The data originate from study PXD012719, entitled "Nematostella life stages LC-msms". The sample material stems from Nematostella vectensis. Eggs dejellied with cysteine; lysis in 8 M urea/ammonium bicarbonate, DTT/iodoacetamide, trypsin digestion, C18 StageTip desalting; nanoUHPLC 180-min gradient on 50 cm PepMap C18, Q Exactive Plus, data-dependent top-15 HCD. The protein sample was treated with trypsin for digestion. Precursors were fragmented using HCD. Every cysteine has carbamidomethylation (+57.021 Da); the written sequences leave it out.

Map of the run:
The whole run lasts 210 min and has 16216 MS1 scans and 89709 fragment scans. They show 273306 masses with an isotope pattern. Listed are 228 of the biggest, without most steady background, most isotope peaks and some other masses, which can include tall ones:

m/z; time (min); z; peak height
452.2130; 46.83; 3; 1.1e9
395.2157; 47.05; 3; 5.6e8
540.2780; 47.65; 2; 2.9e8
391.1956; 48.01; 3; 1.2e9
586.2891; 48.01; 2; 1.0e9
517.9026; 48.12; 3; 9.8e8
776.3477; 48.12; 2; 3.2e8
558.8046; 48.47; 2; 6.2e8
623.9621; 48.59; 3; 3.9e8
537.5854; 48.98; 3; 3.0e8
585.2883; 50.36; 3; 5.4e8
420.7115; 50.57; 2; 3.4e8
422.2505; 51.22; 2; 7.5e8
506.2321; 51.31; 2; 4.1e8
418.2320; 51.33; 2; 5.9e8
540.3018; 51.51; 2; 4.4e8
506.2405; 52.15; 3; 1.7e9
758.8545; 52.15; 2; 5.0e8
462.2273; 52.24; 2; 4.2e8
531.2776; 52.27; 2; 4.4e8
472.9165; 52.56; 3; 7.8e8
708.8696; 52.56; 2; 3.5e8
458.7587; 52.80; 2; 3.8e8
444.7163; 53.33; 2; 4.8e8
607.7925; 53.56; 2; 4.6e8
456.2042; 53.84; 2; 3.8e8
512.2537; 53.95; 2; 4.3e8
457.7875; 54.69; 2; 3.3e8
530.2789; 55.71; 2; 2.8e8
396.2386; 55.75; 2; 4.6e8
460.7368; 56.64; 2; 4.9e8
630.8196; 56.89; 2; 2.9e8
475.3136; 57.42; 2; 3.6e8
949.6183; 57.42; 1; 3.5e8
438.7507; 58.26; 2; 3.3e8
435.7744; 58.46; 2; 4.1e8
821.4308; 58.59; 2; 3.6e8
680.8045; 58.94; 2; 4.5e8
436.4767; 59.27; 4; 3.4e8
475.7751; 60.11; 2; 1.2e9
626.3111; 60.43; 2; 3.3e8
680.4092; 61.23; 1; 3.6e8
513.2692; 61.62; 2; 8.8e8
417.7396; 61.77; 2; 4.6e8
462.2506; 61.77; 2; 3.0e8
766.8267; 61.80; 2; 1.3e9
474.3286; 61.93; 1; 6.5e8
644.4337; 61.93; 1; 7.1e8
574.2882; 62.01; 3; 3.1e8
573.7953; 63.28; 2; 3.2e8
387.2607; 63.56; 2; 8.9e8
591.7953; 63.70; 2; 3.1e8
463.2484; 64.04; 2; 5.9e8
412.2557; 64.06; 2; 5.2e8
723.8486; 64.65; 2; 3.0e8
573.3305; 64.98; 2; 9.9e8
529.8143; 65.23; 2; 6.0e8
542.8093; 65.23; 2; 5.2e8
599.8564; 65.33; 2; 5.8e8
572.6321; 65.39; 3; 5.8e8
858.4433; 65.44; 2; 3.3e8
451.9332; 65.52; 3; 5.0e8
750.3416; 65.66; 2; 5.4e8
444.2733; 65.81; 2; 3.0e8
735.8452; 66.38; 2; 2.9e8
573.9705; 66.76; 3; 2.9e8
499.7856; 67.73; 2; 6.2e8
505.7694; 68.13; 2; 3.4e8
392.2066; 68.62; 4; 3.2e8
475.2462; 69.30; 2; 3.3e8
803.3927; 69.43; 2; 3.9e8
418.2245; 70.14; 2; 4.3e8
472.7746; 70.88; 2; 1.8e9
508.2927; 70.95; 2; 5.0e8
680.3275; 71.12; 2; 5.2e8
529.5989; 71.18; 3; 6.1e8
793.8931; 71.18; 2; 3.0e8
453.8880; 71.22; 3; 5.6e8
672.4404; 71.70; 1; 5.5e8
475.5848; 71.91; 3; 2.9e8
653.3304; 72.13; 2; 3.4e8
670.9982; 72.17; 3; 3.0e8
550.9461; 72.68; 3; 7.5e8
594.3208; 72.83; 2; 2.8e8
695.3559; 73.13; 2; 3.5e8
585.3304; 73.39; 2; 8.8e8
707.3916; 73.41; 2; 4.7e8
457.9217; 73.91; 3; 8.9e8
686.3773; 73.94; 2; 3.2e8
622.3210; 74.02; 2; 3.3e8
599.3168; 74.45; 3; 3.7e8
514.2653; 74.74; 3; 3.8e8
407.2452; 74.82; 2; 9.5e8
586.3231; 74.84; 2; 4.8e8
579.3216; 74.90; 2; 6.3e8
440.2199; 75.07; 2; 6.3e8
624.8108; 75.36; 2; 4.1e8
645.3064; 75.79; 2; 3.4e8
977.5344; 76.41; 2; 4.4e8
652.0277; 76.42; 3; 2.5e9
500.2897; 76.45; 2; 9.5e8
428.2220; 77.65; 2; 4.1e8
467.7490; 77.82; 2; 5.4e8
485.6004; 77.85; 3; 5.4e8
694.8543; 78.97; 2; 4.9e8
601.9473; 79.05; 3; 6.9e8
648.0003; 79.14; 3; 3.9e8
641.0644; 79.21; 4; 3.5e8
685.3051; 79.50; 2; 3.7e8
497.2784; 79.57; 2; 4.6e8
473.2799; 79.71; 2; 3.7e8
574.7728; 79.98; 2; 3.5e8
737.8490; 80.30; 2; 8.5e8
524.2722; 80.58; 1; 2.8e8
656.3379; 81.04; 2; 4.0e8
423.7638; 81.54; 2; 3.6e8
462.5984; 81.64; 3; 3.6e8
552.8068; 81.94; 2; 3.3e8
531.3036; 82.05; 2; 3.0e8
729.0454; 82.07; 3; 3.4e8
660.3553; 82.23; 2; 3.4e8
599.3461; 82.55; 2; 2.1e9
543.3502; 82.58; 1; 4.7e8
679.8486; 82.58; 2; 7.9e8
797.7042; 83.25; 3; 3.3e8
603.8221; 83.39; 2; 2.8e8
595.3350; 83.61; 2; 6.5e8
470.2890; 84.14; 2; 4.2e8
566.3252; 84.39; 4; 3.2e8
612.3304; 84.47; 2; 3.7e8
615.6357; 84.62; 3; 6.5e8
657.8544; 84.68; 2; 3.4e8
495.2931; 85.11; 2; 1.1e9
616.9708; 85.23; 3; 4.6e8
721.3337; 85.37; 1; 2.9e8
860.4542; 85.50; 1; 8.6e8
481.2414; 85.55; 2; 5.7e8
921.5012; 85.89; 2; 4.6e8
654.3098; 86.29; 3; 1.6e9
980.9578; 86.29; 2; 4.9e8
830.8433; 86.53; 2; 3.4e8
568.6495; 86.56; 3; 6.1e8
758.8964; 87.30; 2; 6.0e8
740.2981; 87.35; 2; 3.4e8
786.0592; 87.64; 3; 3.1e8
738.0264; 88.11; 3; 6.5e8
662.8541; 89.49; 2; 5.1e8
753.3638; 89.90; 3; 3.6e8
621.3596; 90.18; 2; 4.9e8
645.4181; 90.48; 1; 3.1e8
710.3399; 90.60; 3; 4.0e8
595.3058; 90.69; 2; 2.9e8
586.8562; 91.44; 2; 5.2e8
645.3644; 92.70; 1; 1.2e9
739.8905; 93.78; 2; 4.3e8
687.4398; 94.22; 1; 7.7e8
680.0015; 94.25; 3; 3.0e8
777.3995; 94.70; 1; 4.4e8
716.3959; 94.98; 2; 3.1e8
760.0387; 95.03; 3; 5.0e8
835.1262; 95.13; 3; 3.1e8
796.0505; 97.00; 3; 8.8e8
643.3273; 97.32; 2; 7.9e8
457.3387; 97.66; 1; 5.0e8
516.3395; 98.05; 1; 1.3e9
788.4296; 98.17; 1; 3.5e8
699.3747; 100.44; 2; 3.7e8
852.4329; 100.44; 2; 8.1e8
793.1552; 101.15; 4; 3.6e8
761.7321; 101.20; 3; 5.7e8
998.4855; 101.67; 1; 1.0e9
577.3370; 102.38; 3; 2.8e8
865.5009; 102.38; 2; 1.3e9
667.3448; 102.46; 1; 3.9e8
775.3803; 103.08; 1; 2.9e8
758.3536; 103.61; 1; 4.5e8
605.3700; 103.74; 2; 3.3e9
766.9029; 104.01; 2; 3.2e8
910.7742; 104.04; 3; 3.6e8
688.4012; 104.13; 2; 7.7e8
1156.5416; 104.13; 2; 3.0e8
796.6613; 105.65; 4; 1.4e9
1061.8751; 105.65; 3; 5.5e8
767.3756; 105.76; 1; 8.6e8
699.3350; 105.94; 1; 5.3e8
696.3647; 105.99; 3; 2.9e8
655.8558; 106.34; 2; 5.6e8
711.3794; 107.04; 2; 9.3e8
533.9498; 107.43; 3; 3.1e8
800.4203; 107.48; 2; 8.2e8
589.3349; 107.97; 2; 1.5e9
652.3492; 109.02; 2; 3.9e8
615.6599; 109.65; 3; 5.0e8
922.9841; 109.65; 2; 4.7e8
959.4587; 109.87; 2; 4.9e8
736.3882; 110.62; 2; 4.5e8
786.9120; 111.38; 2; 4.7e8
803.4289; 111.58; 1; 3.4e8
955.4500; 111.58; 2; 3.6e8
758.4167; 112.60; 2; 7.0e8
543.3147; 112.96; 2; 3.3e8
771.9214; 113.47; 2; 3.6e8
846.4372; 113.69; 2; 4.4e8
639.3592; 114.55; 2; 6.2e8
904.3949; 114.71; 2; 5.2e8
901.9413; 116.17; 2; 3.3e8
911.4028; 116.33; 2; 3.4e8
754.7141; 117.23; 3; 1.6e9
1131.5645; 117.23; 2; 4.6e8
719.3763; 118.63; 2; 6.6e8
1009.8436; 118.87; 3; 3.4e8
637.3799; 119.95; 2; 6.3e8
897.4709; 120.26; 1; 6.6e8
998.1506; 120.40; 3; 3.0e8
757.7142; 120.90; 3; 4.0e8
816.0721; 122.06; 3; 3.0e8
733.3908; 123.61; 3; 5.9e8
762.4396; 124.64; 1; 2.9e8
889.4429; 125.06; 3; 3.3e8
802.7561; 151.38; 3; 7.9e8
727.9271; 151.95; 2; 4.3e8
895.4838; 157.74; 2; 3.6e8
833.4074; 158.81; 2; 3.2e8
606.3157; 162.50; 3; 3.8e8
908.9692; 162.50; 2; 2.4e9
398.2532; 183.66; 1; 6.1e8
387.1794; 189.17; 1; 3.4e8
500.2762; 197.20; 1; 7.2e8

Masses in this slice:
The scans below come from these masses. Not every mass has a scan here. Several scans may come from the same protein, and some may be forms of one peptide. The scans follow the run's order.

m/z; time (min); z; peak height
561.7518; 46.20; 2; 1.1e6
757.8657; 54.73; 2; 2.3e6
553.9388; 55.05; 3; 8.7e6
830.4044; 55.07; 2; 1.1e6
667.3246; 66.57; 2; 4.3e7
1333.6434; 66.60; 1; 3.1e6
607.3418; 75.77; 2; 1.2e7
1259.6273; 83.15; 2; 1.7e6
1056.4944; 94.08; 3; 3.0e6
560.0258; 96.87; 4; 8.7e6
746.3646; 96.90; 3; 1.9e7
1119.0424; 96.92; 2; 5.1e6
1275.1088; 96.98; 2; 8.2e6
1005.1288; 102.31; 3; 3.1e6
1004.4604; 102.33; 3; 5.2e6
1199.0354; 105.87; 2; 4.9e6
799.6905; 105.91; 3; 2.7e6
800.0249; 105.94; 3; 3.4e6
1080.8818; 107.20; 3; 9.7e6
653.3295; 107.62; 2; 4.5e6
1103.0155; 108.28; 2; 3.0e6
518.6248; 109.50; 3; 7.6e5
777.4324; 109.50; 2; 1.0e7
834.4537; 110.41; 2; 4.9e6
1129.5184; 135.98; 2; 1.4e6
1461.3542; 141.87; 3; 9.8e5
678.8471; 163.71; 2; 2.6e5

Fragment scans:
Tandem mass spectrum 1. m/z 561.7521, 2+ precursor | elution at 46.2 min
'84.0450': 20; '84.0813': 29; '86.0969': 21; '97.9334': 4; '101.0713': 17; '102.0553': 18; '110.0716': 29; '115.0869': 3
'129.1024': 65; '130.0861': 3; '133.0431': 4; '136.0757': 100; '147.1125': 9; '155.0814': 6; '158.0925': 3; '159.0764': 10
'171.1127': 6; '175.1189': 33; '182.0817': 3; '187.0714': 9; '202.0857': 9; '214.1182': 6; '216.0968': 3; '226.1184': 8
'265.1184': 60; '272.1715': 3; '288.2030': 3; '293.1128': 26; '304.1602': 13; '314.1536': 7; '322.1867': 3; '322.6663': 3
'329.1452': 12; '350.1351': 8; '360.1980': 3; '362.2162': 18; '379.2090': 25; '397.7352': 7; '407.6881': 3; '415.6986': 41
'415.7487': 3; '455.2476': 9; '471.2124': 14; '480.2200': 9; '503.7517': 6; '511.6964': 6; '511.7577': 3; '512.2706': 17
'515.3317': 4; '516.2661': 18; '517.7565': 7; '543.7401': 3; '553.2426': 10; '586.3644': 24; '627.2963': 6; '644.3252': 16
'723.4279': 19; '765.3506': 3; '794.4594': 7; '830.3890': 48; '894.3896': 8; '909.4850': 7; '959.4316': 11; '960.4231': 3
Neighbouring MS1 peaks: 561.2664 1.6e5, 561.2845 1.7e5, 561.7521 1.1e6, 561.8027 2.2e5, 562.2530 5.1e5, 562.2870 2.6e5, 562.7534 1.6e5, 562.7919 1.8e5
Interpretation: YEGEQHGFR
Probability correct: 99%
Source protein: Peptidase S9 prolyl oligopeptidase catalytic domain-containing protein (NEMVEDRAFT_v1g163628, A7RWV1)
Peak assignments: 136.0757 is immonium Y | 265.1184 is a2 | 830.3890 is y7 | 415.6986 is y7²⁺ | 175.1189 is y1 | 110.0716 is immonium H | 293.1128 is b2 | 379.2090 is y3 | 84.0450 is immonium E-H2O | 516.2661 is y4 | 102.0553 is immonium E | 101.0713 is immonium Q | 644.3252 is y5 | 471.2124 is y8-H2O²⁺ | 959.4316 is y8 | 553.2426 is p-NH3²⁺ | 159.0764 is int. EG-CO | 187.0714 is int. EG | 480.2200 is y8²⁺ | 350.1351 is b3 | 314.1536 is y5-NH3²⁺ | 627.2963 is y5-NH3 | 322.6663 is y5²⁺ | 158.0925 is y1-NH3 | 322.1867 is y2

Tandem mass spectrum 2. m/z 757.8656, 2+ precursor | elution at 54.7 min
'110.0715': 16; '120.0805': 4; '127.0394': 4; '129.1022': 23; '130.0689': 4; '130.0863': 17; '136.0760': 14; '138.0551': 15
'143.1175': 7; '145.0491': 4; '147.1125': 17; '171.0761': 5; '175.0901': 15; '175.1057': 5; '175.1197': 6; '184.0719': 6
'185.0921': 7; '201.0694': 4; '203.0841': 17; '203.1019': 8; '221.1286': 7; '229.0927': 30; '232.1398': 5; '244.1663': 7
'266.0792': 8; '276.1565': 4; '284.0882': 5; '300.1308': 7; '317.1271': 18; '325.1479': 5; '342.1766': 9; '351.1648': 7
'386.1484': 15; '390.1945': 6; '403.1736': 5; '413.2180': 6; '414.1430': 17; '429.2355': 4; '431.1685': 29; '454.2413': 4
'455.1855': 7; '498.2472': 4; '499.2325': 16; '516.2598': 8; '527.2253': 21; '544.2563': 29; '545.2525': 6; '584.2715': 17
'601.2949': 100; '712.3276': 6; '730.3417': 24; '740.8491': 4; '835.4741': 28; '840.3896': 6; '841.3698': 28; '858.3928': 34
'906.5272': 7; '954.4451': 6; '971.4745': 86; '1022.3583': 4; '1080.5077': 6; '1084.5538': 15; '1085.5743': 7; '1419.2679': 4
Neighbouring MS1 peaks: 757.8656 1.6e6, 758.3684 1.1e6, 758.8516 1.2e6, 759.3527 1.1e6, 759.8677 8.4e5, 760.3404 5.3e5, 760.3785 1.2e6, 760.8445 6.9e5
Interpretation: MANNIIQEPNNEK
Probability correct: 99%
Source protein: PUB domain-containing protein (NEMVEDRAFT_v1g242633, A7S3K8)
Peak assignments: 601.2949 is y5 | 971.4745 is y8 | 858.3928 is y7 | 229.0927 is int. NN | 544.2563 is b5 | 431.1685 is b4 | 841.3698 is y7-NH3 | 730.3417 is y6 | 129.1022 is y1-H2O | 527.2253 is b5-NH3 | 317.1271 is b3 | 414.1430 is b4-NH3 | 130.0863 is y1-NH3 | 203.0841 is b2 | 584.2715 is y5-NH3 | 147.1125 is y1 | 175.0901 is a2 | 1084.5538 is y9 | 342.1766 is int. NNI | 516.2598 is a5 | 300.1308 is int. ANN | 455.1855 is int. EPNN | 712.3276 is y6-H2O | 840.3896 is y7-H2O | 390.1945 is y3 | 954.4451 is y8-NH3 | 403.1736 is a4 | 276.1565 is y2

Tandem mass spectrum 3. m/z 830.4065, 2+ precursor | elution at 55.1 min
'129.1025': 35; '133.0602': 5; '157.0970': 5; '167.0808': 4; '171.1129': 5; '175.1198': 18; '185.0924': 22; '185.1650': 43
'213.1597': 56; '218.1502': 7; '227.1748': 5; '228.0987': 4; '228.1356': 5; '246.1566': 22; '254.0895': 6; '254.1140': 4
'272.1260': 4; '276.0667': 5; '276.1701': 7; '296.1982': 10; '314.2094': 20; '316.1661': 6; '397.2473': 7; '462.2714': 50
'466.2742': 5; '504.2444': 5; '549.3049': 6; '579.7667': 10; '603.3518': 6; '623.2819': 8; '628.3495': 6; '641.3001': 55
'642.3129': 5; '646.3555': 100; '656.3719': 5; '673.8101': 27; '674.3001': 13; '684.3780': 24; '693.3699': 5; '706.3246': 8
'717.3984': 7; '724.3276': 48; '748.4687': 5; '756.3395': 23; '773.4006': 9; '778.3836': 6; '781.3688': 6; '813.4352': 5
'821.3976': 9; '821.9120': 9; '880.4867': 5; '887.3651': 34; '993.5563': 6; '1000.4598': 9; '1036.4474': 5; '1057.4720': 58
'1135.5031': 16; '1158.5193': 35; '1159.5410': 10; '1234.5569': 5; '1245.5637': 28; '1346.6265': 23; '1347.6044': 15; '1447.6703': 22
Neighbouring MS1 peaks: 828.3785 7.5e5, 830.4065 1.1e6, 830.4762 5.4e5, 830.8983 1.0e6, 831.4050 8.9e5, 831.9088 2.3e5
Interpretation: VLTTSTGIMDHEEAR
Probability correct: 99%
Source protein: 40S ribosomal protein S15a (NEMVEDRAFT_v1g159589, A7RJV0)
Peak assignments: 1057.4720 is y9 | 213.1597 is b2 | 641.3001 is y5 | 724.3276 is y13²⁺ | 185.1650 is a2 | 1158.5193 is y10 | 887.3651 is y7 | 1245.5637 is y11 | 673.8101 is y12²⁺ | 1346.6265 is y12 | 756.3395 is y6 | 1447.6703 is y13 | 246.1566 is y2 | 314.2094 is b3 | 175.1198 is y1 | 579.7667 is y10²⁺ | 296.1982 is b3-H2O | 821.3976 is p-H2O²⁺ | 1000.4598 is y8 | 623.2819 is y11²⁺ | 397.2473 is b4-H2O | 504.2444 is y4 | 171.1129 is int. GI

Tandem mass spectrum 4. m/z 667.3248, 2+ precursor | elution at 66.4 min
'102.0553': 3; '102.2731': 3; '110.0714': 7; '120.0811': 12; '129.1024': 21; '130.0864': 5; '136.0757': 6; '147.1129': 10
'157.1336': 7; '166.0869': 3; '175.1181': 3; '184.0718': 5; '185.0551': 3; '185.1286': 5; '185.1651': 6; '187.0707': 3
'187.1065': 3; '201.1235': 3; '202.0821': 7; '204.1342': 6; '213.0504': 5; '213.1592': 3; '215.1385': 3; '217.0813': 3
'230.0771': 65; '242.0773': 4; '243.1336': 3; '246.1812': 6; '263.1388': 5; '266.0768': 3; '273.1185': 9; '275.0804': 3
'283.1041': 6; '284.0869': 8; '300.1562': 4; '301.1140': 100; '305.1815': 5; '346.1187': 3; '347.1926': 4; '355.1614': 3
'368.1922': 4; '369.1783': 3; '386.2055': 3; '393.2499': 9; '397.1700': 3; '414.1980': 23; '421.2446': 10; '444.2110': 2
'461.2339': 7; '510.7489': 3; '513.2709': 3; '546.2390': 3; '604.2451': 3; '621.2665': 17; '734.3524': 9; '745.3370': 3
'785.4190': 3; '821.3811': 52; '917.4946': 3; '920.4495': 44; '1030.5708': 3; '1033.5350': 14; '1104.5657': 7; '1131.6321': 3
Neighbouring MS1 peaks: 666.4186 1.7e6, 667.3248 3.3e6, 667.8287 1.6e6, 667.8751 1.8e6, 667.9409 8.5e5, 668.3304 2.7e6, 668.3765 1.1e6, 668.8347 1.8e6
Interpretation: NDALVSICNAEK
Probability correct: 99%
Source protein: 40S ribosomal protein S15a (NEMVEDRAFT_v1g159589, A7RJV0)
Peak assignments: 301.1140 is b3 | 230.0771 is b2 | 821.3811 is y7 | 920.4495 is y8 | 414.1980 is b4 | 129.1024 is y1-H2O | 621.2665 is y5 | 1033.5350 is y9 | 147.1129 is y1 | 734.3524 is y6 | 273.1185 is a3 | 284.0869 is b3-NH3 | 202.0821 is a2 | 157.1336 is int. AL-CO | 461.2339 is y4 | 1104.5657 is y10 | 185.1651 is int. LV-CO | 283.1041 is b3-H2O | 213.0504 is b2-NH3 | 130.0864 is y1-NH3 | 185.1286 is int. AL | 347.1926 is y3 | 300.1562 is int. DAL | 397.1700 is b4-NH3 | 102.0553 is immonium E | 201.1235 is int. SI | 346.1187 is int. CNA | 275.0804 is int. CN | 213.1592 is int. LV | 386.2055 is a4 | 604.2451 is y5-NH3 | 187.1065 is int. VS | 187.0707 is int. DA | 513.2709 is b5 | 444.2110 is y4-NH3

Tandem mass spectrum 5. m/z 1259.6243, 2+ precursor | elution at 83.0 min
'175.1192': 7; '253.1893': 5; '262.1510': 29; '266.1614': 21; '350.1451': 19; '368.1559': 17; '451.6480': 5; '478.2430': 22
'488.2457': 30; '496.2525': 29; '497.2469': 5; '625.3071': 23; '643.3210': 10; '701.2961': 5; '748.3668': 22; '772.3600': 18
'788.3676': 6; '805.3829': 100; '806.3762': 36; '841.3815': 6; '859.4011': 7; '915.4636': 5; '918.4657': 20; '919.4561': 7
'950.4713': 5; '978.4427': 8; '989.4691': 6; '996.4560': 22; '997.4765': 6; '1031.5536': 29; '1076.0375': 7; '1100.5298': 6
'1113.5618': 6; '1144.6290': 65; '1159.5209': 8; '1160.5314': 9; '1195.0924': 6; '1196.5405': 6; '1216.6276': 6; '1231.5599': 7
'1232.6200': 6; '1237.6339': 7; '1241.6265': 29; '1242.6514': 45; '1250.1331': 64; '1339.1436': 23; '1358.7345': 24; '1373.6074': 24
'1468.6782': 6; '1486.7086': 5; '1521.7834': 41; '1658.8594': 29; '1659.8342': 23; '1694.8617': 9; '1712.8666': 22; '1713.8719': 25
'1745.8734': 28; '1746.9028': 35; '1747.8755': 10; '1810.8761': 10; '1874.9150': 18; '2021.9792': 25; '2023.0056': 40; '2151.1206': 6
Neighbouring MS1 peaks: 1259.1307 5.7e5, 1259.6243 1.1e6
Interpretation: ETHKFESHYVDILIGPYPESR selected as M+1
Probability correct: 99%
Source protein: Peptidase S9 prolyl oligopeptidase catalytic domain-containing protein (NEMVEDRAFT_v1g163628, A7RWV1)
Peak assignments: 805.3829 is y7 | 1144.6290 is y10 | 1250.1331 is p-H2O²⁺ | 1242.6514 is y11-NH3 | 1521.7834 is y13 | 488.2457 is y4 | 1031.5536 is y9 | 1658.8594 is y14 | 496.2525 is b4 | 262.1510 is y2 | 1745.8734 is y15 | 2021.9792 is y17 | 1713.8719 is b14 iso1 | 1373.6074 is b11 | 1358.7345 is y12 | 625.3071 is b5-H2O | 748.3668 is y6 | 996.4560 is b8 | 1712.8666 is b14 | 478.2430 is b4-H2O | 266.1614 is int. HK | 918.4657 is y8 | 350.1451 is b3-H2O | 1874.9150 is y16 | 772.3600 is b6 | 368.1559 is b3 | 643.3210 is b5 | 1694.8617 is b14-H2O | 1160.5314 is b9 iso1 | 1159.5209 is b9 | 978.4427 is b8-H2O | 859.4011 is b7 | 175.1192 is y1 | 1468.6782 is b12-H2O | 788.3676 is y7-NH3 | 841.3815 is b7-H2O | 1486.7086 is b12

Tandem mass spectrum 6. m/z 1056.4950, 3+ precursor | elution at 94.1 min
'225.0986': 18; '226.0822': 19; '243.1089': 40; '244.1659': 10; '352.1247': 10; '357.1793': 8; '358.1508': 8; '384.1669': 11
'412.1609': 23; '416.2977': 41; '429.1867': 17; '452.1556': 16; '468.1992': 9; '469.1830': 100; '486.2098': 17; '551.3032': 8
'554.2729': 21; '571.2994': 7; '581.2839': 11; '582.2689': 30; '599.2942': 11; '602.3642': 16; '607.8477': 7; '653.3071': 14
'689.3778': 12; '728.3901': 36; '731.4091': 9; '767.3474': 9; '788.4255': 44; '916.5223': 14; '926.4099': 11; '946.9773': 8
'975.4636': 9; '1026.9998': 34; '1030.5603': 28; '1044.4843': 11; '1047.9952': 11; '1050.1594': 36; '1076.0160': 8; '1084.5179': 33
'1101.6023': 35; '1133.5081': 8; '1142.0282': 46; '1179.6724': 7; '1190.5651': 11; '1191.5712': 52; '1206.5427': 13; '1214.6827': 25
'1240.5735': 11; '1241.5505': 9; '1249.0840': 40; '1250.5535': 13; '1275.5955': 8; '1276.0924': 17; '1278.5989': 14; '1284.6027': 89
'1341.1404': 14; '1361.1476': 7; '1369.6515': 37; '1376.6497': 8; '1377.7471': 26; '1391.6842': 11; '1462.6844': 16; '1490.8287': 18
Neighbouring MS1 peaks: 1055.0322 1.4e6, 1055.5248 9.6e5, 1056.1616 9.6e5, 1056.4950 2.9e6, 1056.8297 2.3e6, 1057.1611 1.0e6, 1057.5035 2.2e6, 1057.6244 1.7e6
Interpretation: QNWGIADVDDCCNGALYLANKGEADIKR selected as M+1
Probability correct: 99%
Source protein: Peptidase S9 prolyl oligopeptidase catalytic domain-containing protein (NEMVEDRAFT_v1g163628, A7RWV1)
Peak assignments: 469.1830 is b4-NH3 | 1284.6027 is y23²⁺ | 1191.5712 is y21²⁺ | 1142.0282 is y20²⁺ | 788.4255 is y7 | 416.2977 is y3 | 1249.0840 is y22²⁺ | 243.1089 is b2 | 1369.6515 is y25²⁺ | 1050.1594 is p-H2O³⁺ | 1101.6023 is y10 | 1026.9998 is y18²⁺ | 1084.5179 is y19²⁺ | 582.2689 is b5-NH3 | 1030.5603 is y9 | 1377.7471 is y12 | 1214.6827 is y11 | 412.1609 is b3-NH3 | 226.0822 is b2-NH3 | 225.0986 is b2-H2O | 1490.8287 is y13 | 486.2098 is b4 | 429.1867 is b3 | 1276.0924 is y23-NH3²⁺ | 1462.6844 is y26²⁺ | 602.3642 is y5 | 916.5223 is y8 | 653.3071 is b6-NH3 | 1341.1404 is y24²⁺ | 689.3778 is y12²⁺ | 581.2839 is b5-H2O | 599.2942 is b5 | 1240.5735 is y22-NH3²⁺ | 767.3474 is b7-H2O | 468.1992 is b4-H2O | 731.4091 is y6 | 975.4636 is y26³⁺ | 551.3032 is y10²⁺ | 357.1793 is int. GIAD | 1133.5081 is y20-NH3²⁺ | 1275.5955 is y23-H2O²⁺ | 1076.0160 is y19-NH3²⁺ | 358.1508 is int. NWG | 946.9773 is y17²⁺ | 1361.1476 is y25-NH3²⁺ | 571.2994 is a5 | 607.8477 is y11²⁺

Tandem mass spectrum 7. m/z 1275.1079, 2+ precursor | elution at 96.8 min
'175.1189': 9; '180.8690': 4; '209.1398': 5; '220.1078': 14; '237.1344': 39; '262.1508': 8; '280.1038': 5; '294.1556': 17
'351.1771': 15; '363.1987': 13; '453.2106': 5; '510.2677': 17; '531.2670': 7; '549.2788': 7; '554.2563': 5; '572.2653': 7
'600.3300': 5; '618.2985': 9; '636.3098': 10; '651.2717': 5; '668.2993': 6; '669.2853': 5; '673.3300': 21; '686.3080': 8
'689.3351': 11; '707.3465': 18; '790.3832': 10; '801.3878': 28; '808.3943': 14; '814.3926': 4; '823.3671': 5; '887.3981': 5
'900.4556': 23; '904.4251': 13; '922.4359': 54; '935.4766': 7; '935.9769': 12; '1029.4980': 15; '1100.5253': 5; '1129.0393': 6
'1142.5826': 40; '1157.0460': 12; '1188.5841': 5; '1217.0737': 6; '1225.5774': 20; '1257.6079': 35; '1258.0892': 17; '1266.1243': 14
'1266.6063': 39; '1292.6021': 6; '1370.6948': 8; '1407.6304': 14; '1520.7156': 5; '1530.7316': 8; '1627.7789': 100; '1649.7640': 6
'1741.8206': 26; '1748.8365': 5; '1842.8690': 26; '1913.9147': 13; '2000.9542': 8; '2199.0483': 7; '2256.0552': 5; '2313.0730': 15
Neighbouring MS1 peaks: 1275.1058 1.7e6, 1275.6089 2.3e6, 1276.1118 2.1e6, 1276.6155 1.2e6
Interpretation: VHGGPTSATNPCLDLEVQYFTSR
Probability correct: 99%
Source protein: Peptidase S9 prolyl oligopeptidase catalytic domain-containing protein (NEMVEDRAFT_v1g163628, A7RWV1)
Peak assignments: 1627.7789 is y13 | 922.4359 is b10 | 1142.5826 is y9 | 237.1344 is b2 | 1257.6079 is y10 | 801.3878 is y6 | 1741.8206 is y14 | 1842.8690 is y15 | 900.4556 is y7 | 673.3300 is y5 | 1225.5774 is y22²⁺ | 707.3465 is b8 | 510.2677 is y4 | 294.1556 is b3 | 2313.0730 is y21 | 351.1771 is b4 | 1029.4980 is y8 | 808.3943 is b9 | 1407.6304 is b14 | 363.1987 is y3 | 1913.9147 is y16 | 904.4251 is b10-H2O | 1157.0460 is y21²⁺ | 689.3351 is b8-H2O | 636.3098 is b7 | 790.3832 is b9-H2O | 618.2985 is b7-H2O | 175.1189 is y1 | 2000.9542 is y17 | 1530.7316 is y12 | 1370.6948 is y11 | 262.1508 is y2 | 2199.0483 is y19 | 549.2788 is b6 | 572.2653 is int. PTSATN | 531.2670 is b6-H2O | 1649.7640 is b16 | 1292.6021 is b13 | 209.1398 is a2 | 1748.8365 is b17 | 2256.0552 is y20 | 1520.7156 is b15 | 814.3926 is y13²⁺

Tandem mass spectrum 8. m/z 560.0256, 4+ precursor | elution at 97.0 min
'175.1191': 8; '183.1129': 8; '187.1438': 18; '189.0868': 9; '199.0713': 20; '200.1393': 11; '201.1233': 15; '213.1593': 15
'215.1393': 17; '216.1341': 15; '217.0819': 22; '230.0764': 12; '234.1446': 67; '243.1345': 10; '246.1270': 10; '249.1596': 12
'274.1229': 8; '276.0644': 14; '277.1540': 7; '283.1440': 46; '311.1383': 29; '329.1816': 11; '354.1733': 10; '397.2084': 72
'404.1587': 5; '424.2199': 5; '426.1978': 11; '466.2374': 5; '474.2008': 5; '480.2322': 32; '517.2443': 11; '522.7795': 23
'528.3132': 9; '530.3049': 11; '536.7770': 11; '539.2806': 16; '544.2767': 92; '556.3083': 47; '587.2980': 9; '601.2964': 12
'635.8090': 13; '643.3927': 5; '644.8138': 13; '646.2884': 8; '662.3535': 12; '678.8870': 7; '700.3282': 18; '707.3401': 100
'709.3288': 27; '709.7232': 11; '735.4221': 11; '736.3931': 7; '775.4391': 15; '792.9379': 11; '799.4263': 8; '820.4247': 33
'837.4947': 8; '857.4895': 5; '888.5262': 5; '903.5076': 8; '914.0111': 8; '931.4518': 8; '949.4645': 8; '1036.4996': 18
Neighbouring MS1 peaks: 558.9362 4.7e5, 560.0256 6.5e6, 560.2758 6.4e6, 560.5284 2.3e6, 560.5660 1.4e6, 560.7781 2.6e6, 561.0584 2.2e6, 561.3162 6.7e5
Interpretation: KAENIKDCLESELYFYSK
Probability correct: 99%
Source protein: Peptidase S9 prolyl oligopeptidase catalytic domain-containing protein (NEMVEDRAFT_v1g163628, A7RWV1)
Peak assignments: 707.3401 is y5 | 544.2767 is y4 | 397.2084 is y3 | 234.1446 is y2 | 556.3083 is b5 | 283.1440 is int. YF-CO | 820.4247 is y6 | 480.2322 is b8²⁺ | 311.1383 is int. YF | 709.3288 is b12²⁺ | 217.0819 is int. ES | 199.0713 is int. ES-H2O | 700.3282 is b12-H2O²⁺ | 1036.4996 is y8 | 215.1393 is int. LE-CO | 539.2806 is b5-NH3 | 216.1341 is y2-H2O | 276.0644 is int. DC | 635.8090 is b11-H2O²⁺ | 644.8138 is b11²⁺ | 601.2964 is b10²⁺ | 249.1596 is int. LY-CO | 536.7770 is b9²⁺ | 517.2443 is int. IKDC | 329.1816 is b3 | 200.1393 is b2 | 426.1978 is b4-NH3 | 246.1270 is int. CL-CO | 354.1733 is y5²⁺ | 243.1345 is int. LE | 528.3132 is a5 | 189.0868 is int. ES-CO | 931.4518 is y7-H2O | 949.4645 is y7 | 274.1229 is int. CL | 183.1129 is b2-NH3 | 799.4263 is b7 | 277.1540 is int. LY | 404.1587 is int. KDC | 424.2199 is int. LYF | 474.2008 is int. YFY

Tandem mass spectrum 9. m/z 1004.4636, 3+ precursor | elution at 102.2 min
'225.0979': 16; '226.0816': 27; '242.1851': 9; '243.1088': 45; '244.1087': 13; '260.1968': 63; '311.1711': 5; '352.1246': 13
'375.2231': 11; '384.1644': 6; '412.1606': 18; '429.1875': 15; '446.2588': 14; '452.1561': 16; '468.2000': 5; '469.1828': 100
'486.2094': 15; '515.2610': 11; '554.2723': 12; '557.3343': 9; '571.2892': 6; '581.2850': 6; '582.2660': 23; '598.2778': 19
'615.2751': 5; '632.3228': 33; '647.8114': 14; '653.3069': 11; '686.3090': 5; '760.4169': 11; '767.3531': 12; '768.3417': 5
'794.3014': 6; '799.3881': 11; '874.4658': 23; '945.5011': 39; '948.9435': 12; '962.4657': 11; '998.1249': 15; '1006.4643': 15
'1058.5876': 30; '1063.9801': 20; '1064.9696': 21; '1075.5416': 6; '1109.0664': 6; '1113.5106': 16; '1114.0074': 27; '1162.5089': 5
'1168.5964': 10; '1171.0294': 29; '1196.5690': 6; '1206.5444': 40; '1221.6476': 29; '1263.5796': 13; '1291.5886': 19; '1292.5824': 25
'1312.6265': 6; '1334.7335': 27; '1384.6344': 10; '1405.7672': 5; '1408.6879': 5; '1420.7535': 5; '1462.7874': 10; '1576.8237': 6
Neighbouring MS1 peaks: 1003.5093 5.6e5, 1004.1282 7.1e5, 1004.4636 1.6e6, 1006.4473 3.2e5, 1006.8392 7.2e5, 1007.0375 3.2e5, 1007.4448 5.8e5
Interpretation: QNWGIADVDDCCNGALYLANKGEADIK selected as M+1
Probability correct: 99%
Source protein: Peptidase S9 prolyl oligopeptidase catalytic domain-containing protein (NEMVEDRAFT_v1g163628, A7RWV1)
Peak assignments: 469.1828 is b4-NH3 | 260.1968 is y2 | 243.1088 is b2 | 1206.5444 is y22²⁺ | 945.5011 is y9 | 632.3228 is y6 | 1058.5876 is y10 | 1221.6476 is y11 | 1171.0294 is y21²⁺ | 226.0816 is b2-NH3 | 1114.0074 is y20²⁺ iso1 | 1334.7335 is y12 | 874.4658 is y8 | 582.2660 is b5-NH3 | 1063.9801 is y19²⁺ | 1291.5886 is y24²⁺ | 412.1606 is b3-NH3 | 225.0979 is b2-H2O | 1113.5106 is y20²⁺ | 998.1249 is p-H2O³⁺ | 486.2094 is b4 | 1006.4643 is y18²⁺ | 429.1875 is b3 | 446.2588 is y4 | 244.1087 is int. WG | 767.3531 is b7-H2O | 948.9435 is y17²⁺ | 653.3069 is b6-NH3 | 375.2231 is y3 | 760.4169 is y7 | 1462.7874 is y14 | 1384.6344 is y25²⁺ | 242.1851 is y2-H2O | 581.2850 is b5-H2O | 1576.8237 is y15 | 1162.5089 is y21-NH3²⁺ | 1405.7672 is y13 | 468.2000 is b4-H2O

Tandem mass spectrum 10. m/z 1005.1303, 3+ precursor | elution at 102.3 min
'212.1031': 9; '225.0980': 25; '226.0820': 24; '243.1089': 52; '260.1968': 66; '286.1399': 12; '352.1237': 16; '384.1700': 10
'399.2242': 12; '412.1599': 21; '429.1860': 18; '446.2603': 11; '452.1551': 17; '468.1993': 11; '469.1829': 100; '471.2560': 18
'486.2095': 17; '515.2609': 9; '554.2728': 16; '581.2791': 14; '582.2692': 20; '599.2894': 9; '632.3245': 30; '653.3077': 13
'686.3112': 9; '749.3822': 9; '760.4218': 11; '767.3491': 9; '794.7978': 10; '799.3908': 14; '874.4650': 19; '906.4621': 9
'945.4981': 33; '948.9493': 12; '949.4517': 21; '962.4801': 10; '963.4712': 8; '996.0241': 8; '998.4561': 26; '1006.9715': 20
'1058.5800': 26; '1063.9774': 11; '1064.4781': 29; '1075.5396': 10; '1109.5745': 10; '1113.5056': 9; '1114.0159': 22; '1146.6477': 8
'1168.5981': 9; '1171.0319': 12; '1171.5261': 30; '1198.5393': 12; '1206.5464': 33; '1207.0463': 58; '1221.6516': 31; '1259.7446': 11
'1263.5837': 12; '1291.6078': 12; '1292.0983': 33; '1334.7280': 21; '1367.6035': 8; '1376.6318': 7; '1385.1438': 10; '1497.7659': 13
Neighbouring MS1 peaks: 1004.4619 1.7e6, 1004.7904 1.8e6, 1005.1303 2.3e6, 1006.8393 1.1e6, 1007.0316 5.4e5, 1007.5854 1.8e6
Interpretation: QNWGIADVDDCCNGALYLANKGEADIK selected as M+3
Probability correct: 90%
Runners-up: QNWGIADVDDCCN[Deamidated]GALYLANKGEADIK selected as M+2 [10%]
Source protein: Peptidase S9 prolyl oligopeptidase catalytic domain-containing protein (NEMVEDRAFT_v1g163628, A7RWV1)
Peak assignments (first sequence): 469.1829 is b4-NH3 | 260.1968 is y2 | 1207.0463 is y22²⁺ iso1 | 243.1089 is b2 | 1206.5464 is y22²⁺ | 1292.0983 is y24²⁺ iso1 | 945.4981 is y9 | 1221.6516 is y11 | 1171.5261 is y21²⁺ iso1 | 632.3245 is y6 | 1064.4781 is y19²⁺ iso1 | 998.4561 is p-NH3³⁺ | 1058.5800 is y10 | 225.0980 is b2-H2O | 226.0820 is b2-NH3 | 1114.0159 is y20²⁺ iso1 | 1334.7280 is y12 | 412.1599 is b3-NH3 | 949.4517 is y17²⁺ iso1 | 582.2692 is b5-NH3 | 874.4650 is y8 | 429.1860 is b3 | 486.2095 is b4 | 581.2791 is b5-H2O | 653.3077 is b6-NH3 | 1171.0319 is y21²⁺ | 948.9493 is y17²⁺ | 399.2242 is int. IADV | 286.1399 is int. ADV | 1291.6078 is y24²⁺ | 1063.9774 is y19²⁺ | 760.4218 is y7 | 446.2603 is y4 | 468.1993 is b4-H2O | 599.2894 is b5 | 767.3491 is b7-H2O | 1113.5056 is y20²⁺

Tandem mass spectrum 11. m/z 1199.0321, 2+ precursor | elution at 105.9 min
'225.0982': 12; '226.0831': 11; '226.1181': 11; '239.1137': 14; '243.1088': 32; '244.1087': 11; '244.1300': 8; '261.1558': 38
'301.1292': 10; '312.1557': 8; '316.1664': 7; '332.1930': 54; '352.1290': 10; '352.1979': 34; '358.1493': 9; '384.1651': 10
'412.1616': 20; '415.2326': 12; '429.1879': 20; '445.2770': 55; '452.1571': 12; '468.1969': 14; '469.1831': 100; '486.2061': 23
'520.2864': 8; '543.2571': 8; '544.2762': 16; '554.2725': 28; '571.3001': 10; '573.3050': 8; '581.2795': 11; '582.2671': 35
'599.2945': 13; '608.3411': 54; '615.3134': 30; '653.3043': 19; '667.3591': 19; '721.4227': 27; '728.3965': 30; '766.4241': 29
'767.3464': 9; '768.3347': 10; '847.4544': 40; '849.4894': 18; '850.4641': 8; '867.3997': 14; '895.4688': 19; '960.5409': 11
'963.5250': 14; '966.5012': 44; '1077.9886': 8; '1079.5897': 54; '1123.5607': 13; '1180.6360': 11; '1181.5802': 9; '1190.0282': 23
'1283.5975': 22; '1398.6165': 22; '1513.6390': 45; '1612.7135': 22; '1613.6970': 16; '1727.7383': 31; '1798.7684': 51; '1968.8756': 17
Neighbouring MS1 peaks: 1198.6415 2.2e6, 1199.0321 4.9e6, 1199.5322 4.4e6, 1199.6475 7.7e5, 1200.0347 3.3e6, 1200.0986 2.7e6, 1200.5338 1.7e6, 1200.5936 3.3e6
Interpretation: QNWGIADVDDCCNGALYLANK
Probability correct: 99%
Source protein: Peptidase S9 prolyl oligopeptidase catalytic domain-containing protein (NEMVEDRAFT_v1g163628, A7RWV1)
Peak assignments: 469.1831 is b4-NH3 | 445.2770 is y4 | 332.1930 is y3 | 608.3411 is y5 | 1798.7684 is y16 | 1513.6390 is y13 | 261.1558 is y2 | 582.2671 is b5-NH3 | 243.1088 is b2 | 1727.7383 is y15 | 721.4227 is y6 | 486.2061 is b4 | 1190.0282 is p-H2O²⁺ | 1283.5975 is y11 | 1612.7135 is y14 | 1398.6165 is y12 | 412.1616 is b3-NH3 | 429.1879 is b3 | 653.3043 is b6-NH3 | 849.4894 is y8 | 1968.8756 is y18 | 963.5250 is y9 | 867.3997 is b8-NH3 | 468.1969 is b4-H2O | 1123.5607 is y10 | 599.2945 is b5 | 225.0982 is b2-H2O | 581.2795 is b5-H2O | 244.1087 is int. WG | 226.0831 is b2-NH3 | 301.1292 is int. NW | 571.3001 is a5 | 768.3347 is b7-NH3 | 358.1493 is int. NWG | 767.3464 is b7-H2O | 244.1300 is y2-NH3 | 1077.9886 is y19²⁺

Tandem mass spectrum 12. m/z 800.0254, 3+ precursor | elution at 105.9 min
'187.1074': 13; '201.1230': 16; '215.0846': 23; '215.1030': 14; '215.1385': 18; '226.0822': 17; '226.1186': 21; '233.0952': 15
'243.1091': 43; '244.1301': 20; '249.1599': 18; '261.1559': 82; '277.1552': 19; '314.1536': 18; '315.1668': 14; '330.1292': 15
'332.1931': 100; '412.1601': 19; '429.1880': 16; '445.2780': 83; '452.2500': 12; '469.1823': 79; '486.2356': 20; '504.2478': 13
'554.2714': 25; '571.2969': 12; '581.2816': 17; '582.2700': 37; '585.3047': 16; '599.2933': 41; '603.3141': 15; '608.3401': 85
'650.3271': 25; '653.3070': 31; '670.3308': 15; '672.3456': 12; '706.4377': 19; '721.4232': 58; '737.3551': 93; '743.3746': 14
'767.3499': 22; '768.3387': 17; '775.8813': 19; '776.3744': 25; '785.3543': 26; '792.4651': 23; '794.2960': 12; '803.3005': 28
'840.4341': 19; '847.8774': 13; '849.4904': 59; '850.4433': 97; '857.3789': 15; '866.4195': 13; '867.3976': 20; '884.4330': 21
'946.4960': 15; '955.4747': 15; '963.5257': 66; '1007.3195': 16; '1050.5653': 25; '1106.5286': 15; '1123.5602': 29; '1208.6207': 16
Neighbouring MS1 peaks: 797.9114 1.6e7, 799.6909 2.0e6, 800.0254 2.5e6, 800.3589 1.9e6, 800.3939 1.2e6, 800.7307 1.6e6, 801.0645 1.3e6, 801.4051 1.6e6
Interpretation: QNWGIADVDDCCNGALYLANK selected as M+1
Probability correct: 99%
Source protein: Peptidase S9 prolyl oligopeptidase catalytic domain-containing protein (NEMVEDRAFT_v1g163628, A7RWV1)
Peak assignments: 332.1931 is y3 | 608.3401 is y5 | 445.2780 is y4 | 261.1559 is y2 | 469.1823 is b4-NH3 | 963.5257 is y9 | 849.4904 is y8 | 721.4232 is y6 | 243.1091 is b2 | 599.2933 is b5 | 582.2700 is b5-NH3 | 653.3070 is b6-NH3 | 1123.5602 is y10 | 785.3543 is b7 | 792.4651 is y7 | 767.3499 is b7-H2O | 884.4330 is b8 | 244.1301 is y2-NH3 | 867.3976 is b8-NH3 | 412.1601 is b3-NH3 | 277.1552 is int. LY | 249.1599 is int. LY-CO | 226.0822 is b2-NH3 | 581.2816 is b5-H2O | 768.3387 is b7-NH3 | 429.1880 is b3 | 670.3308 is b6 | 1106.5286 is y10-NH3 | 946.4960 is y9-NH3 | 330.1292 is int. DVD | 215.1030 is int. DV | 315.1668 is y3-NH3 | 187.1074 is int. DV-CO | 866.4195 is b8-H2O | 571.2969 is a5

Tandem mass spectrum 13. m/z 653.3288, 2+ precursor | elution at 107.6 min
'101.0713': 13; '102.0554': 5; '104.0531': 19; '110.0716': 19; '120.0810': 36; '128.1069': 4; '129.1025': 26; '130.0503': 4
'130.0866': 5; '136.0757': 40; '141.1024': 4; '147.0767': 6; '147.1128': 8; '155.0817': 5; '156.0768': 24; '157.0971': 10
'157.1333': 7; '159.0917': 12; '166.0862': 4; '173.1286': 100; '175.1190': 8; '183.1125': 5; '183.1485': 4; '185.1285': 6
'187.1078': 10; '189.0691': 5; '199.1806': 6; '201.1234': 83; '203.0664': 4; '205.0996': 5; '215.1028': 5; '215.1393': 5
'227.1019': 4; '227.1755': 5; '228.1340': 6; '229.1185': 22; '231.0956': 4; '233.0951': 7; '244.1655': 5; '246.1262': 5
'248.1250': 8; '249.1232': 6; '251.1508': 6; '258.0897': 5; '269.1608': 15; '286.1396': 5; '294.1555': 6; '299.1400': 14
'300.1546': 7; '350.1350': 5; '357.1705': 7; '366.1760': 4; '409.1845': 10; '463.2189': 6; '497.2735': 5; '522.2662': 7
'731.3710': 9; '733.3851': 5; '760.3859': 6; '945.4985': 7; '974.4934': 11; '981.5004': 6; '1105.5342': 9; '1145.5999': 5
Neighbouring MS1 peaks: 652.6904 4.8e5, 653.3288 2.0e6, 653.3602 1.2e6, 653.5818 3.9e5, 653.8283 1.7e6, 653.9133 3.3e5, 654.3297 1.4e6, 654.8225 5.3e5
Interpretation: TVMGSVSDFIIH
Probability correct: 75%
Source protein: UspA domain-containing protein (NEMVEDRAFT_v1g237843, A7RFF6), if the peptide is right
Peak assignments: 173.1286 is a2 | 201.1234 is b2 | 120.0810 is immonium F | 156.0768 is y1 | 104.0531 is immonium M | 110.0716 is immonium H | 269.1608 is y2 | 974.4934 is y9 | 187.1078 is int. SV | 731.3710 is y6 | 1105.5342 is y10 | 199.1806 is int. II-CO | 463.2189 is int. SDFI | 251.1508 is y2-H2O | 189.0691 is int. MG | 350.1350 is int. SDF | 183.1125 is b2-H2O | 227.1755 is int. II | 203.0664 is int. SD

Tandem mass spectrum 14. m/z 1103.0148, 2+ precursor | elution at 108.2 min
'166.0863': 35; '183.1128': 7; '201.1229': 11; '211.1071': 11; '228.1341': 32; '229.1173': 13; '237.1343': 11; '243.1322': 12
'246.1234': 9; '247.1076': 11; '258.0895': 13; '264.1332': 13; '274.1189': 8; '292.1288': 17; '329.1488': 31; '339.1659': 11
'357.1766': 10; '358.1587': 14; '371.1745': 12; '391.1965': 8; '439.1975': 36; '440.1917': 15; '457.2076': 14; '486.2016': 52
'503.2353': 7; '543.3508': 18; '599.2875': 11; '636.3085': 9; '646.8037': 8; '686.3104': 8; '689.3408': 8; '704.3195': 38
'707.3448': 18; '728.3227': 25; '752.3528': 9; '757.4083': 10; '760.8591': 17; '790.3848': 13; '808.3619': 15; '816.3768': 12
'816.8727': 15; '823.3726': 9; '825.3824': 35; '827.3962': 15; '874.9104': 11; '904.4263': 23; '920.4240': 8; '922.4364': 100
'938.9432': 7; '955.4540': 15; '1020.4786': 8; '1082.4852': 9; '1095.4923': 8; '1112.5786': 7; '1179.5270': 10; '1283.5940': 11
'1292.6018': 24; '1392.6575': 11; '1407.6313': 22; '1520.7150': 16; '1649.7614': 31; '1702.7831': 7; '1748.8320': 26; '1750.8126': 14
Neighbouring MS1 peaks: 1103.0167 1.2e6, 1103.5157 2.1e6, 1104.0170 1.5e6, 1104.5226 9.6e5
Relative to scan 7, the neutral mass is about 344.19 Da lighter. Shared peaks include scan 7's b7, b8, b10, b13, b14, b15, b16 and b17. Moved by the same mass: scan 7's y4 to 166.0863 (y1 here), y5 to 329.1488 (y2 here), y6 to 457.2076 (y3 here), y13 to 1283.5940 (y10 here).
Interpretation: VHGGPTSATNPCLDLEVQYF
Probability correct: 99%
Source protein: Peptidase S9 prolyl oligopeptidase catalytic domain-containing protein (NEMVEDRAFT_v1g163628, A7RWV1)
Peak assignments: 922.4364 is b10 | 486.2016 is int. PCLD | 704.3195 is b14²⁺ | 439.1975 is y3-H2O | 825.3824 is b16²⁺ | 166.0863 is y1 | 228.1341 is int. VQ | 329.1488 is y2 | 1649.7614 is b16 | 1748.8320 is b17 | 728.3227 is int. PCLDLE | 1292.6018 is b13 | 904.4263 is b10-H2O | 1407.6313 is b14 | 707.3448 is b8 | 760.8591 is b15²⁺ | 292.1288 is int. QY | 1520.7150 is b15 | 816.8727 is b16-NH3²⁺ | 457.2076 is y3 | 358.1587 is int. DLE | 264.1332 is int. QY-CO | 258.0895 is int. PC | 229.1173 is int. LD | 790.3848 is b9-H2O | 816.3768 is b16-H2O²⁺ | 371.1745 is int. PCL | 243.1322 is int. LE | 1283.5940 is y10 | 201.1229 is int. LD-CO | 339.1659 is int. EVQ-H2O | 874.9104 is b17²⁺ | 599.2875 is int. PCLDL | 237.1343 is b2 | 1179.5270 is b12 | 357.1766 is int. EVQ | 752.3528 is b15-NH3²⁺ | 636.3085 is b7 | 1020.4786 is b19²⁺ | 391.1965 is int. VQY | 646.8037 is b13²⁺ | 689.3408 is b8-H2O | 938.9432 is b18²⁺

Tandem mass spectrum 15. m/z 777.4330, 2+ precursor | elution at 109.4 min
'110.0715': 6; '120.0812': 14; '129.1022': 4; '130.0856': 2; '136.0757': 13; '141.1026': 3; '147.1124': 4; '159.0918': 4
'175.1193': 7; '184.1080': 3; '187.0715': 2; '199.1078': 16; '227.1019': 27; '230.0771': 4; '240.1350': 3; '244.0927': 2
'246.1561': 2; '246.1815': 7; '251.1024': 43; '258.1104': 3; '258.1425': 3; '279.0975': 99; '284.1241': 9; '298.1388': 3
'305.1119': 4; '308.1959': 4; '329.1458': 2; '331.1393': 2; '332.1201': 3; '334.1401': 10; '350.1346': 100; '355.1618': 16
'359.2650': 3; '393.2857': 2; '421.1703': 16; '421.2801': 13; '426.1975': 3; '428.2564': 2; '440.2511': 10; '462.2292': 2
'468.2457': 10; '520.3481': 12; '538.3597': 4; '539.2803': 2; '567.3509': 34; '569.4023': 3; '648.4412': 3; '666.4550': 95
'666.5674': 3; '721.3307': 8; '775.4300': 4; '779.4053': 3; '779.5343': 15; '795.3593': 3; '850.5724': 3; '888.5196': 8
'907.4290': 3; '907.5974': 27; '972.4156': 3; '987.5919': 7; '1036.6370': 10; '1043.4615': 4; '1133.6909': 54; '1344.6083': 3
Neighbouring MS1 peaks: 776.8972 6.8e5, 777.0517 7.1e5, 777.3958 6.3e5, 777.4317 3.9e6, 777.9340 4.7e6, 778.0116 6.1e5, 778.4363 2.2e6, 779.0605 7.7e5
Interpretation: DYAAPEGALPPLLVK
Probability correct: 99%
Source protein: Peptidase S9 prolyl oligopeptidase catalytic domain-containing protein (NEMVEDRAFT_v1g163628, A7RWV1)
Peak assignments: 350.1346 is b3 | 279.0975 is b2 | 666.4550 is y6 | 1133.6909 is y11 | 251.1024 is a2 | 567.3509 is y11²⁺ | 907.5974 is y9 | 227.1019 is int. PE | 355.1618 is int. APEG | 421.1703 is b4 | 199.1078 is int. PE-CO | 779.5343 is y7 | 136.0757 is immonium Y | 421.2801 is int. LPPL | 520.3481 is int. PPLLV | 1036.6370 is y10 | 468.2457 is int. PEGAL | 284.1241 is int. PEG | 246.1815 is y2 | 129.1022 is y1-H2O | 147.1124 is y1 | 308.1959 is int. LPP | 240.1350 is int. AAP | 850.5724 is y8 | 569.4023 is y5 | 298.1388 is int. APE | 359.2650 is y3 | 258.1104 is int. EGA | 332.1201 is b3-H2O | 130.0856 is y1-NH3 | 187.0715 is int. EG

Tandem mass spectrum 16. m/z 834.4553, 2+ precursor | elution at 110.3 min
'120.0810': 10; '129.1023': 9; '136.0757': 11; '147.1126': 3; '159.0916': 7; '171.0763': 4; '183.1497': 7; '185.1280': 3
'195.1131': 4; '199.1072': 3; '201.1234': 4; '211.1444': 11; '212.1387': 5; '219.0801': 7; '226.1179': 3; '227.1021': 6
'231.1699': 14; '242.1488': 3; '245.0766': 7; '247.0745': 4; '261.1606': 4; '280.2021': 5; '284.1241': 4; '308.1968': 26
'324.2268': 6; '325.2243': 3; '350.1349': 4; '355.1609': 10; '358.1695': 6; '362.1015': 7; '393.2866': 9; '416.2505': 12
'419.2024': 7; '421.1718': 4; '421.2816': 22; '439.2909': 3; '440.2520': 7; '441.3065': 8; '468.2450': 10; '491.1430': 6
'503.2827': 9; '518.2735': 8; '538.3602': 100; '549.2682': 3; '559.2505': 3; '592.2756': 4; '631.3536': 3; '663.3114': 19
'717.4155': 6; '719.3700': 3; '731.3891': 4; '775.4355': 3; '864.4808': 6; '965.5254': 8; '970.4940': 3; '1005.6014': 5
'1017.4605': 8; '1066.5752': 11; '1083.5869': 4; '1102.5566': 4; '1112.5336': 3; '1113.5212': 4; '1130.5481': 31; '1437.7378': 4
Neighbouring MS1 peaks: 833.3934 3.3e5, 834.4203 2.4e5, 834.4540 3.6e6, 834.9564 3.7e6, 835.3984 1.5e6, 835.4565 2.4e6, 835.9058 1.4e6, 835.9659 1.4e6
Interpretation: NKDYAAPEGALPPLLV
Probability correct: 90%
Source protein: Peptidase S9 prolyl oligopeptidase catalytic domain-containing protein (NEMVEDRAFT_v1g163628, A7RWV1)
Peak assignments: 538.3602 is y5 | 1130.5481 is b11 | 308.1968 is int. LPP | 421.2816 is int. LPPL | 663.3114 is b6 | 231.1699 is y2 | 211.1444 is int. LP | 136.0757 is immonium Y | 468.2450 is int. PEGAL | 355.1609 is int. APEG | 441.3065 is y4 | 1017.4605 is b10 | 183.1497 is int. LP-CO | 358.1695 is b3 | 324.2268 is int. PLL | 227.1021 is int. PE | 1005.6014 is y10 | 195.1131 is int. PP | 350.1349 is int. DYA | 1437.7378 is b14 | 1113.5212 is b11-NH3 | 284.1241 is int. PEG | 421.1718 is int. DYAA | 592.2756 is b5 | 1102.5566 is a11 | 185.1280 is int. AL | 226.1179 is b2-NH3 | 242.1488 is int. GAL | 1112.5336 is b11-H2O | 719.3700 is b14²⁺ | 199.1072 is int. PE-CO

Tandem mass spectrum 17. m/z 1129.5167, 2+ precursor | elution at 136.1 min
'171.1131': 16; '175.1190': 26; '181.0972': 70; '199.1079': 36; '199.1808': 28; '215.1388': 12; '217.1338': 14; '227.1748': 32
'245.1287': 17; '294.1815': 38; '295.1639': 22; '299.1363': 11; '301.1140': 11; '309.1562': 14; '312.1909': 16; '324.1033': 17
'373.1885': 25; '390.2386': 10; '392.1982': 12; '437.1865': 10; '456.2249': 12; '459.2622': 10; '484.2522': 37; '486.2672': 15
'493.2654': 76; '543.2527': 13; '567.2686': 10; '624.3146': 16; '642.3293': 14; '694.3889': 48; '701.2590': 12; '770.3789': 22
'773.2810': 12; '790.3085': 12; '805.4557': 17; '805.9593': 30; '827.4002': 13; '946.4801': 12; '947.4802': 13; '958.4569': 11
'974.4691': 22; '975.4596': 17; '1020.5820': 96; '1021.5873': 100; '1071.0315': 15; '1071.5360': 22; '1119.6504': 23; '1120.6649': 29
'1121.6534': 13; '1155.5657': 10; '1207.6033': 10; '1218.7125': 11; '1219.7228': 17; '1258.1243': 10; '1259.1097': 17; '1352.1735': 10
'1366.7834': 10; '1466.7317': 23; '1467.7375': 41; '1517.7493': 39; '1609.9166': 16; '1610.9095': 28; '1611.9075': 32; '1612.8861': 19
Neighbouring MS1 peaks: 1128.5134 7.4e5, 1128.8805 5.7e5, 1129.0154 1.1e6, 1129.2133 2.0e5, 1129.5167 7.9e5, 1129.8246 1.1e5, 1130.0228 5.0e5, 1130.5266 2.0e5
Interpretation: no peptide assigned

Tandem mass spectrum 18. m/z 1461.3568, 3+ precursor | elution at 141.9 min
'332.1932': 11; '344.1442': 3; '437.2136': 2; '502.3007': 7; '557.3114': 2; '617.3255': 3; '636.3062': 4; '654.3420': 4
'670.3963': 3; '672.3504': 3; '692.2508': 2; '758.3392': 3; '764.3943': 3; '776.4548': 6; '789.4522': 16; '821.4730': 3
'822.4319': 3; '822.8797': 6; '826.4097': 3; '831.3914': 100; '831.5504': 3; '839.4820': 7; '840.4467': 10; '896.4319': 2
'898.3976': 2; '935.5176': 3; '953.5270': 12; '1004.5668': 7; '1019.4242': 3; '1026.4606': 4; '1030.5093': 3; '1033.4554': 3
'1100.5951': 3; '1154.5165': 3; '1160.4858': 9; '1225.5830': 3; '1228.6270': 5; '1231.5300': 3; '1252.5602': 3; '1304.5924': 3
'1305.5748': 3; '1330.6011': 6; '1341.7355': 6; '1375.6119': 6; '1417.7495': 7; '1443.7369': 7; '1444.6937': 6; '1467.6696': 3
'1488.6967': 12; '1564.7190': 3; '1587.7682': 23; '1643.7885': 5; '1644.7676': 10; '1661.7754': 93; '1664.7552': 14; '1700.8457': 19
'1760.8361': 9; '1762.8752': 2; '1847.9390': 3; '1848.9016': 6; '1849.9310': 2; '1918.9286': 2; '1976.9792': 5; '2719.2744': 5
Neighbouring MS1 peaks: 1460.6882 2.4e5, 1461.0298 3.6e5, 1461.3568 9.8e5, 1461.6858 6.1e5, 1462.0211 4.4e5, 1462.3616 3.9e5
Interpretation: SPIYHLDGFNCALVIFQGDEDEVVPPNQAQMMFDAVNAK selected as M+2
Probability correct: 99%
Source protein: Peptidase S9 prolyl oligopeptidase catalytic domain-containing protein (NEMVEDRAFT_v1g163628, A7RWV1)
Peak assignments: 831.3914 is y15²⁺ | 1661.7754 is y15 | 1587.7682 is b14 | 1700.8457 is b15 | 1488.6967 is b13 | 332.1932 is y3 | 1644.7676 is y15-NH3 | 1760.8361 is y16 | 502.3007 is y5 | 822.8797 is y15-NH3²⁺ | 1375.6119 is b12 | 2719.2744 is b24 | 1643.7885 is y15-H2O | 636.3062 is int. PPNQAQ | 1026.4606 is y9 | 1847.9390 is b16 | 1564.7190 is y14 | 1467.6696 is y13 | 1304.5924 is b11 | 826.4097 is b7 | 344.1442 is int. DEV | 1225.5830 is y11 | 1030.5093 is b9 | 764.3943 is y7 | 1252.5602 is b22-NH3²⁺ | 617.3255 is y6 | 437.2136 is int. PPNQ

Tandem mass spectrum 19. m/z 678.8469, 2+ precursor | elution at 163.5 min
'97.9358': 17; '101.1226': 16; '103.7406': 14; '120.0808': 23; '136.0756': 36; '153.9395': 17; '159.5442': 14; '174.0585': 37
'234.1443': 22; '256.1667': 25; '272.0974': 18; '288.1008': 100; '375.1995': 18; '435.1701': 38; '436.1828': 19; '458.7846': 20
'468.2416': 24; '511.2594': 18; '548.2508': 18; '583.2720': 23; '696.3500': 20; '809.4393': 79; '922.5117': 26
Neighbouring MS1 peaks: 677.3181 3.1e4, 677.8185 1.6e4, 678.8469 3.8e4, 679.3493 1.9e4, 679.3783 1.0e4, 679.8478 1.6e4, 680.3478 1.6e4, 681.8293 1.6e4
Interpretation: [Acetyl]-MNFLLLDSFSK
Probability correct: 99%
Source protein: SCP domain-containing protein (NEMVEDRAFT_v1g82977, A7RI97)
Peak assignments: 288.1008 is b2 | 809.4393 is y7 | 435.1701 is b3 | 174.0585 is b1 | 922.5117 is y8 | 468.2416 is y4 | 583.2720 is y5 | 120.0808 is immonium F | 234.1443 is y2 | 696.3500 is y6 | 375.1995 is int. NFL | 548.2508 is b4

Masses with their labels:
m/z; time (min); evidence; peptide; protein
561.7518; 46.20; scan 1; YEGEQHGFR; Peptidase S9 prolyl oligopeptidase catalytic domain-containing protein (A7RWV1)
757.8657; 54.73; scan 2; MANNIIQEPNNEK; PUB domain-containing protein (A7S3K8)
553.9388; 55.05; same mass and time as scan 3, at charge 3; VLTTSTGIMDHEEAR; 40S ribosomal protein S15a (A7RJV0)
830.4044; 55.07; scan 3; VLTTSTGIMDHEEAR; 40S ribosomal protein S15a (A7RJV0)
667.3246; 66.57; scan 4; NDALVSICNAEK; 40S ribosomal protein S15a (A7RJV0)
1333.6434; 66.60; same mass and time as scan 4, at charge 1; NDALVSICNAEK; 40S ribosomal protein S15a (A7RJV0)
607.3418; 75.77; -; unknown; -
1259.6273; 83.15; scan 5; ETHKFESHYVDILIGPYPESR selected as M+1; Peptidase S9 prolyl oligopeptidase catalytic domain-containing protein (A7RWV1)
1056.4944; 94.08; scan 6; QNWGIADVDDCCNGALYLANKGEADIKR selected as M+1; Peptidase S9 prolyl oligopeptidase catalytic domain-containing protein (A7RWV1)
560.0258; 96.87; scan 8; KAENIKDCLESELYFYSK; Peptidase S9 prolyl oligopeptidase catalytic domain-containing protein (A7RWV1)
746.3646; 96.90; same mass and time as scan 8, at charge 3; KAENIKDCLESELYFYSK; Peptidase S9 prolyl oligopeptidase catalytic domain-containing protein (A7RWV1)
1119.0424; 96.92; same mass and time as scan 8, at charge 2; KAENIKDCLESELYFYSK; Peptidase S9 prolyl oligopeptidase catalytic domain-containing protein (A7RWV1)
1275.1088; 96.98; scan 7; VHGGPTSATNPCLDLEVQYFTSR; Peptidase S9 prolyl oligopeptidase catalytic domain-containing protein (A7RWV1)
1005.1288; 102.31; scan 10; QNWGIADVDDCCNGALYLANKGEADIK selected as M+3; Peptidase S9 prolyl oligopeptidase catalytic domain-containing protein (A7RWV1)
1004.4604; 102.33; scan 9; QNWGIADVDDCCNGALYLANKGEADIK selected as M+1; Peptidase S9 prolyl oligopeptidase catalytic domain-containing protein (A7RWV1)
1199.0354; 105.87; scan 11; QNWGIADVDDCCNGALYLANK; Peptidase S9 prolyl oligopeptidase catalytic domain-containing protein (A7RWV1)
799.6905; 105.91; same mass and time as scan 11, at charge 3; QNWGIADVDDCCNGALYLANK; Peptidase S9 prolyl oligopeptidase catalytic domain-containing protein (A7RWV1)
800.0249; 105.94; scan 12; QNWGIADVDDCCNGALYLANK selected as M+1; Peptidase S9 prolyl oligopeptidase catalytic domain-containing protein (A7RWV1)
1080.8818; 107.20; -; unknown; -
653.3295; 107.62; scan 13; TVMGSVSDFIIH (uncertain); UspA domain-containing protein (A7RFF6), if the peptide is right
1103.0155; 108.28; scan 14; VHGGPTSATNPCLDLEVQYF; Peptidase S9 prolyl oligopeptidase catalytic domain-containing protein (A7RWV1)
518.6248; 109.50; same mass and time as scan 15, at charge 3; DYAAPEGALPPLLVK; Peptidase S9 prolyl oligopeptidase catalytic domain-containing protein (A7RWV1)
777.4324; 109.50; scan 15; DYAAPEGALPPLLVK; Peptidase S9 prolyl oligopeptidase catalytic domain-containing protein (A7RWV1)
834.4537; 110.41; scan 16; NKDYAAPEGALPPLLV; Peptidase S9 prolyl oligopeptidase catalytic domain-containing protein (A7RWV1)
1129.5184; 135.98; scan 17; unknown; -
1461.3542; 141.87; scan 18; SPIYHLDGFNCALVIFQGDEDEVVPPNQAQMMFDAVNAK selected as M+2; Peptidase S9 prolyl oligopeptidase catalytic domain-containing protein (A7RWV1)
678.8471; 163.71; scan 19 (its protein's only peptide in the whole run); [Acetyl]-MNFLLLDSFSK; SCP domain-containing protein (A7RI97) (rests on one peptide)

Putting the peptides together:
- Scans 1, 5, 6, 7, 8, 9, 10, 11, 12, 14, 15, 16 and 18: 11 peptides of Peptidase S9 prolyl oligopeptidase catalytic domain-containing protein (NEMVEDRAFT_v1g163628, A7RWV1). These scans cover residues 406-445, 470-497, 538-558, 565-603 and 612-638 of its 656 residues.
- Scans 3 and 4: 2 peptides of 40S ribosomal protein S15a (NEMVEDRAFT_v1g159589, A7RJV0). These scans cover residues 8-19 and 103-117 of its 130 residues.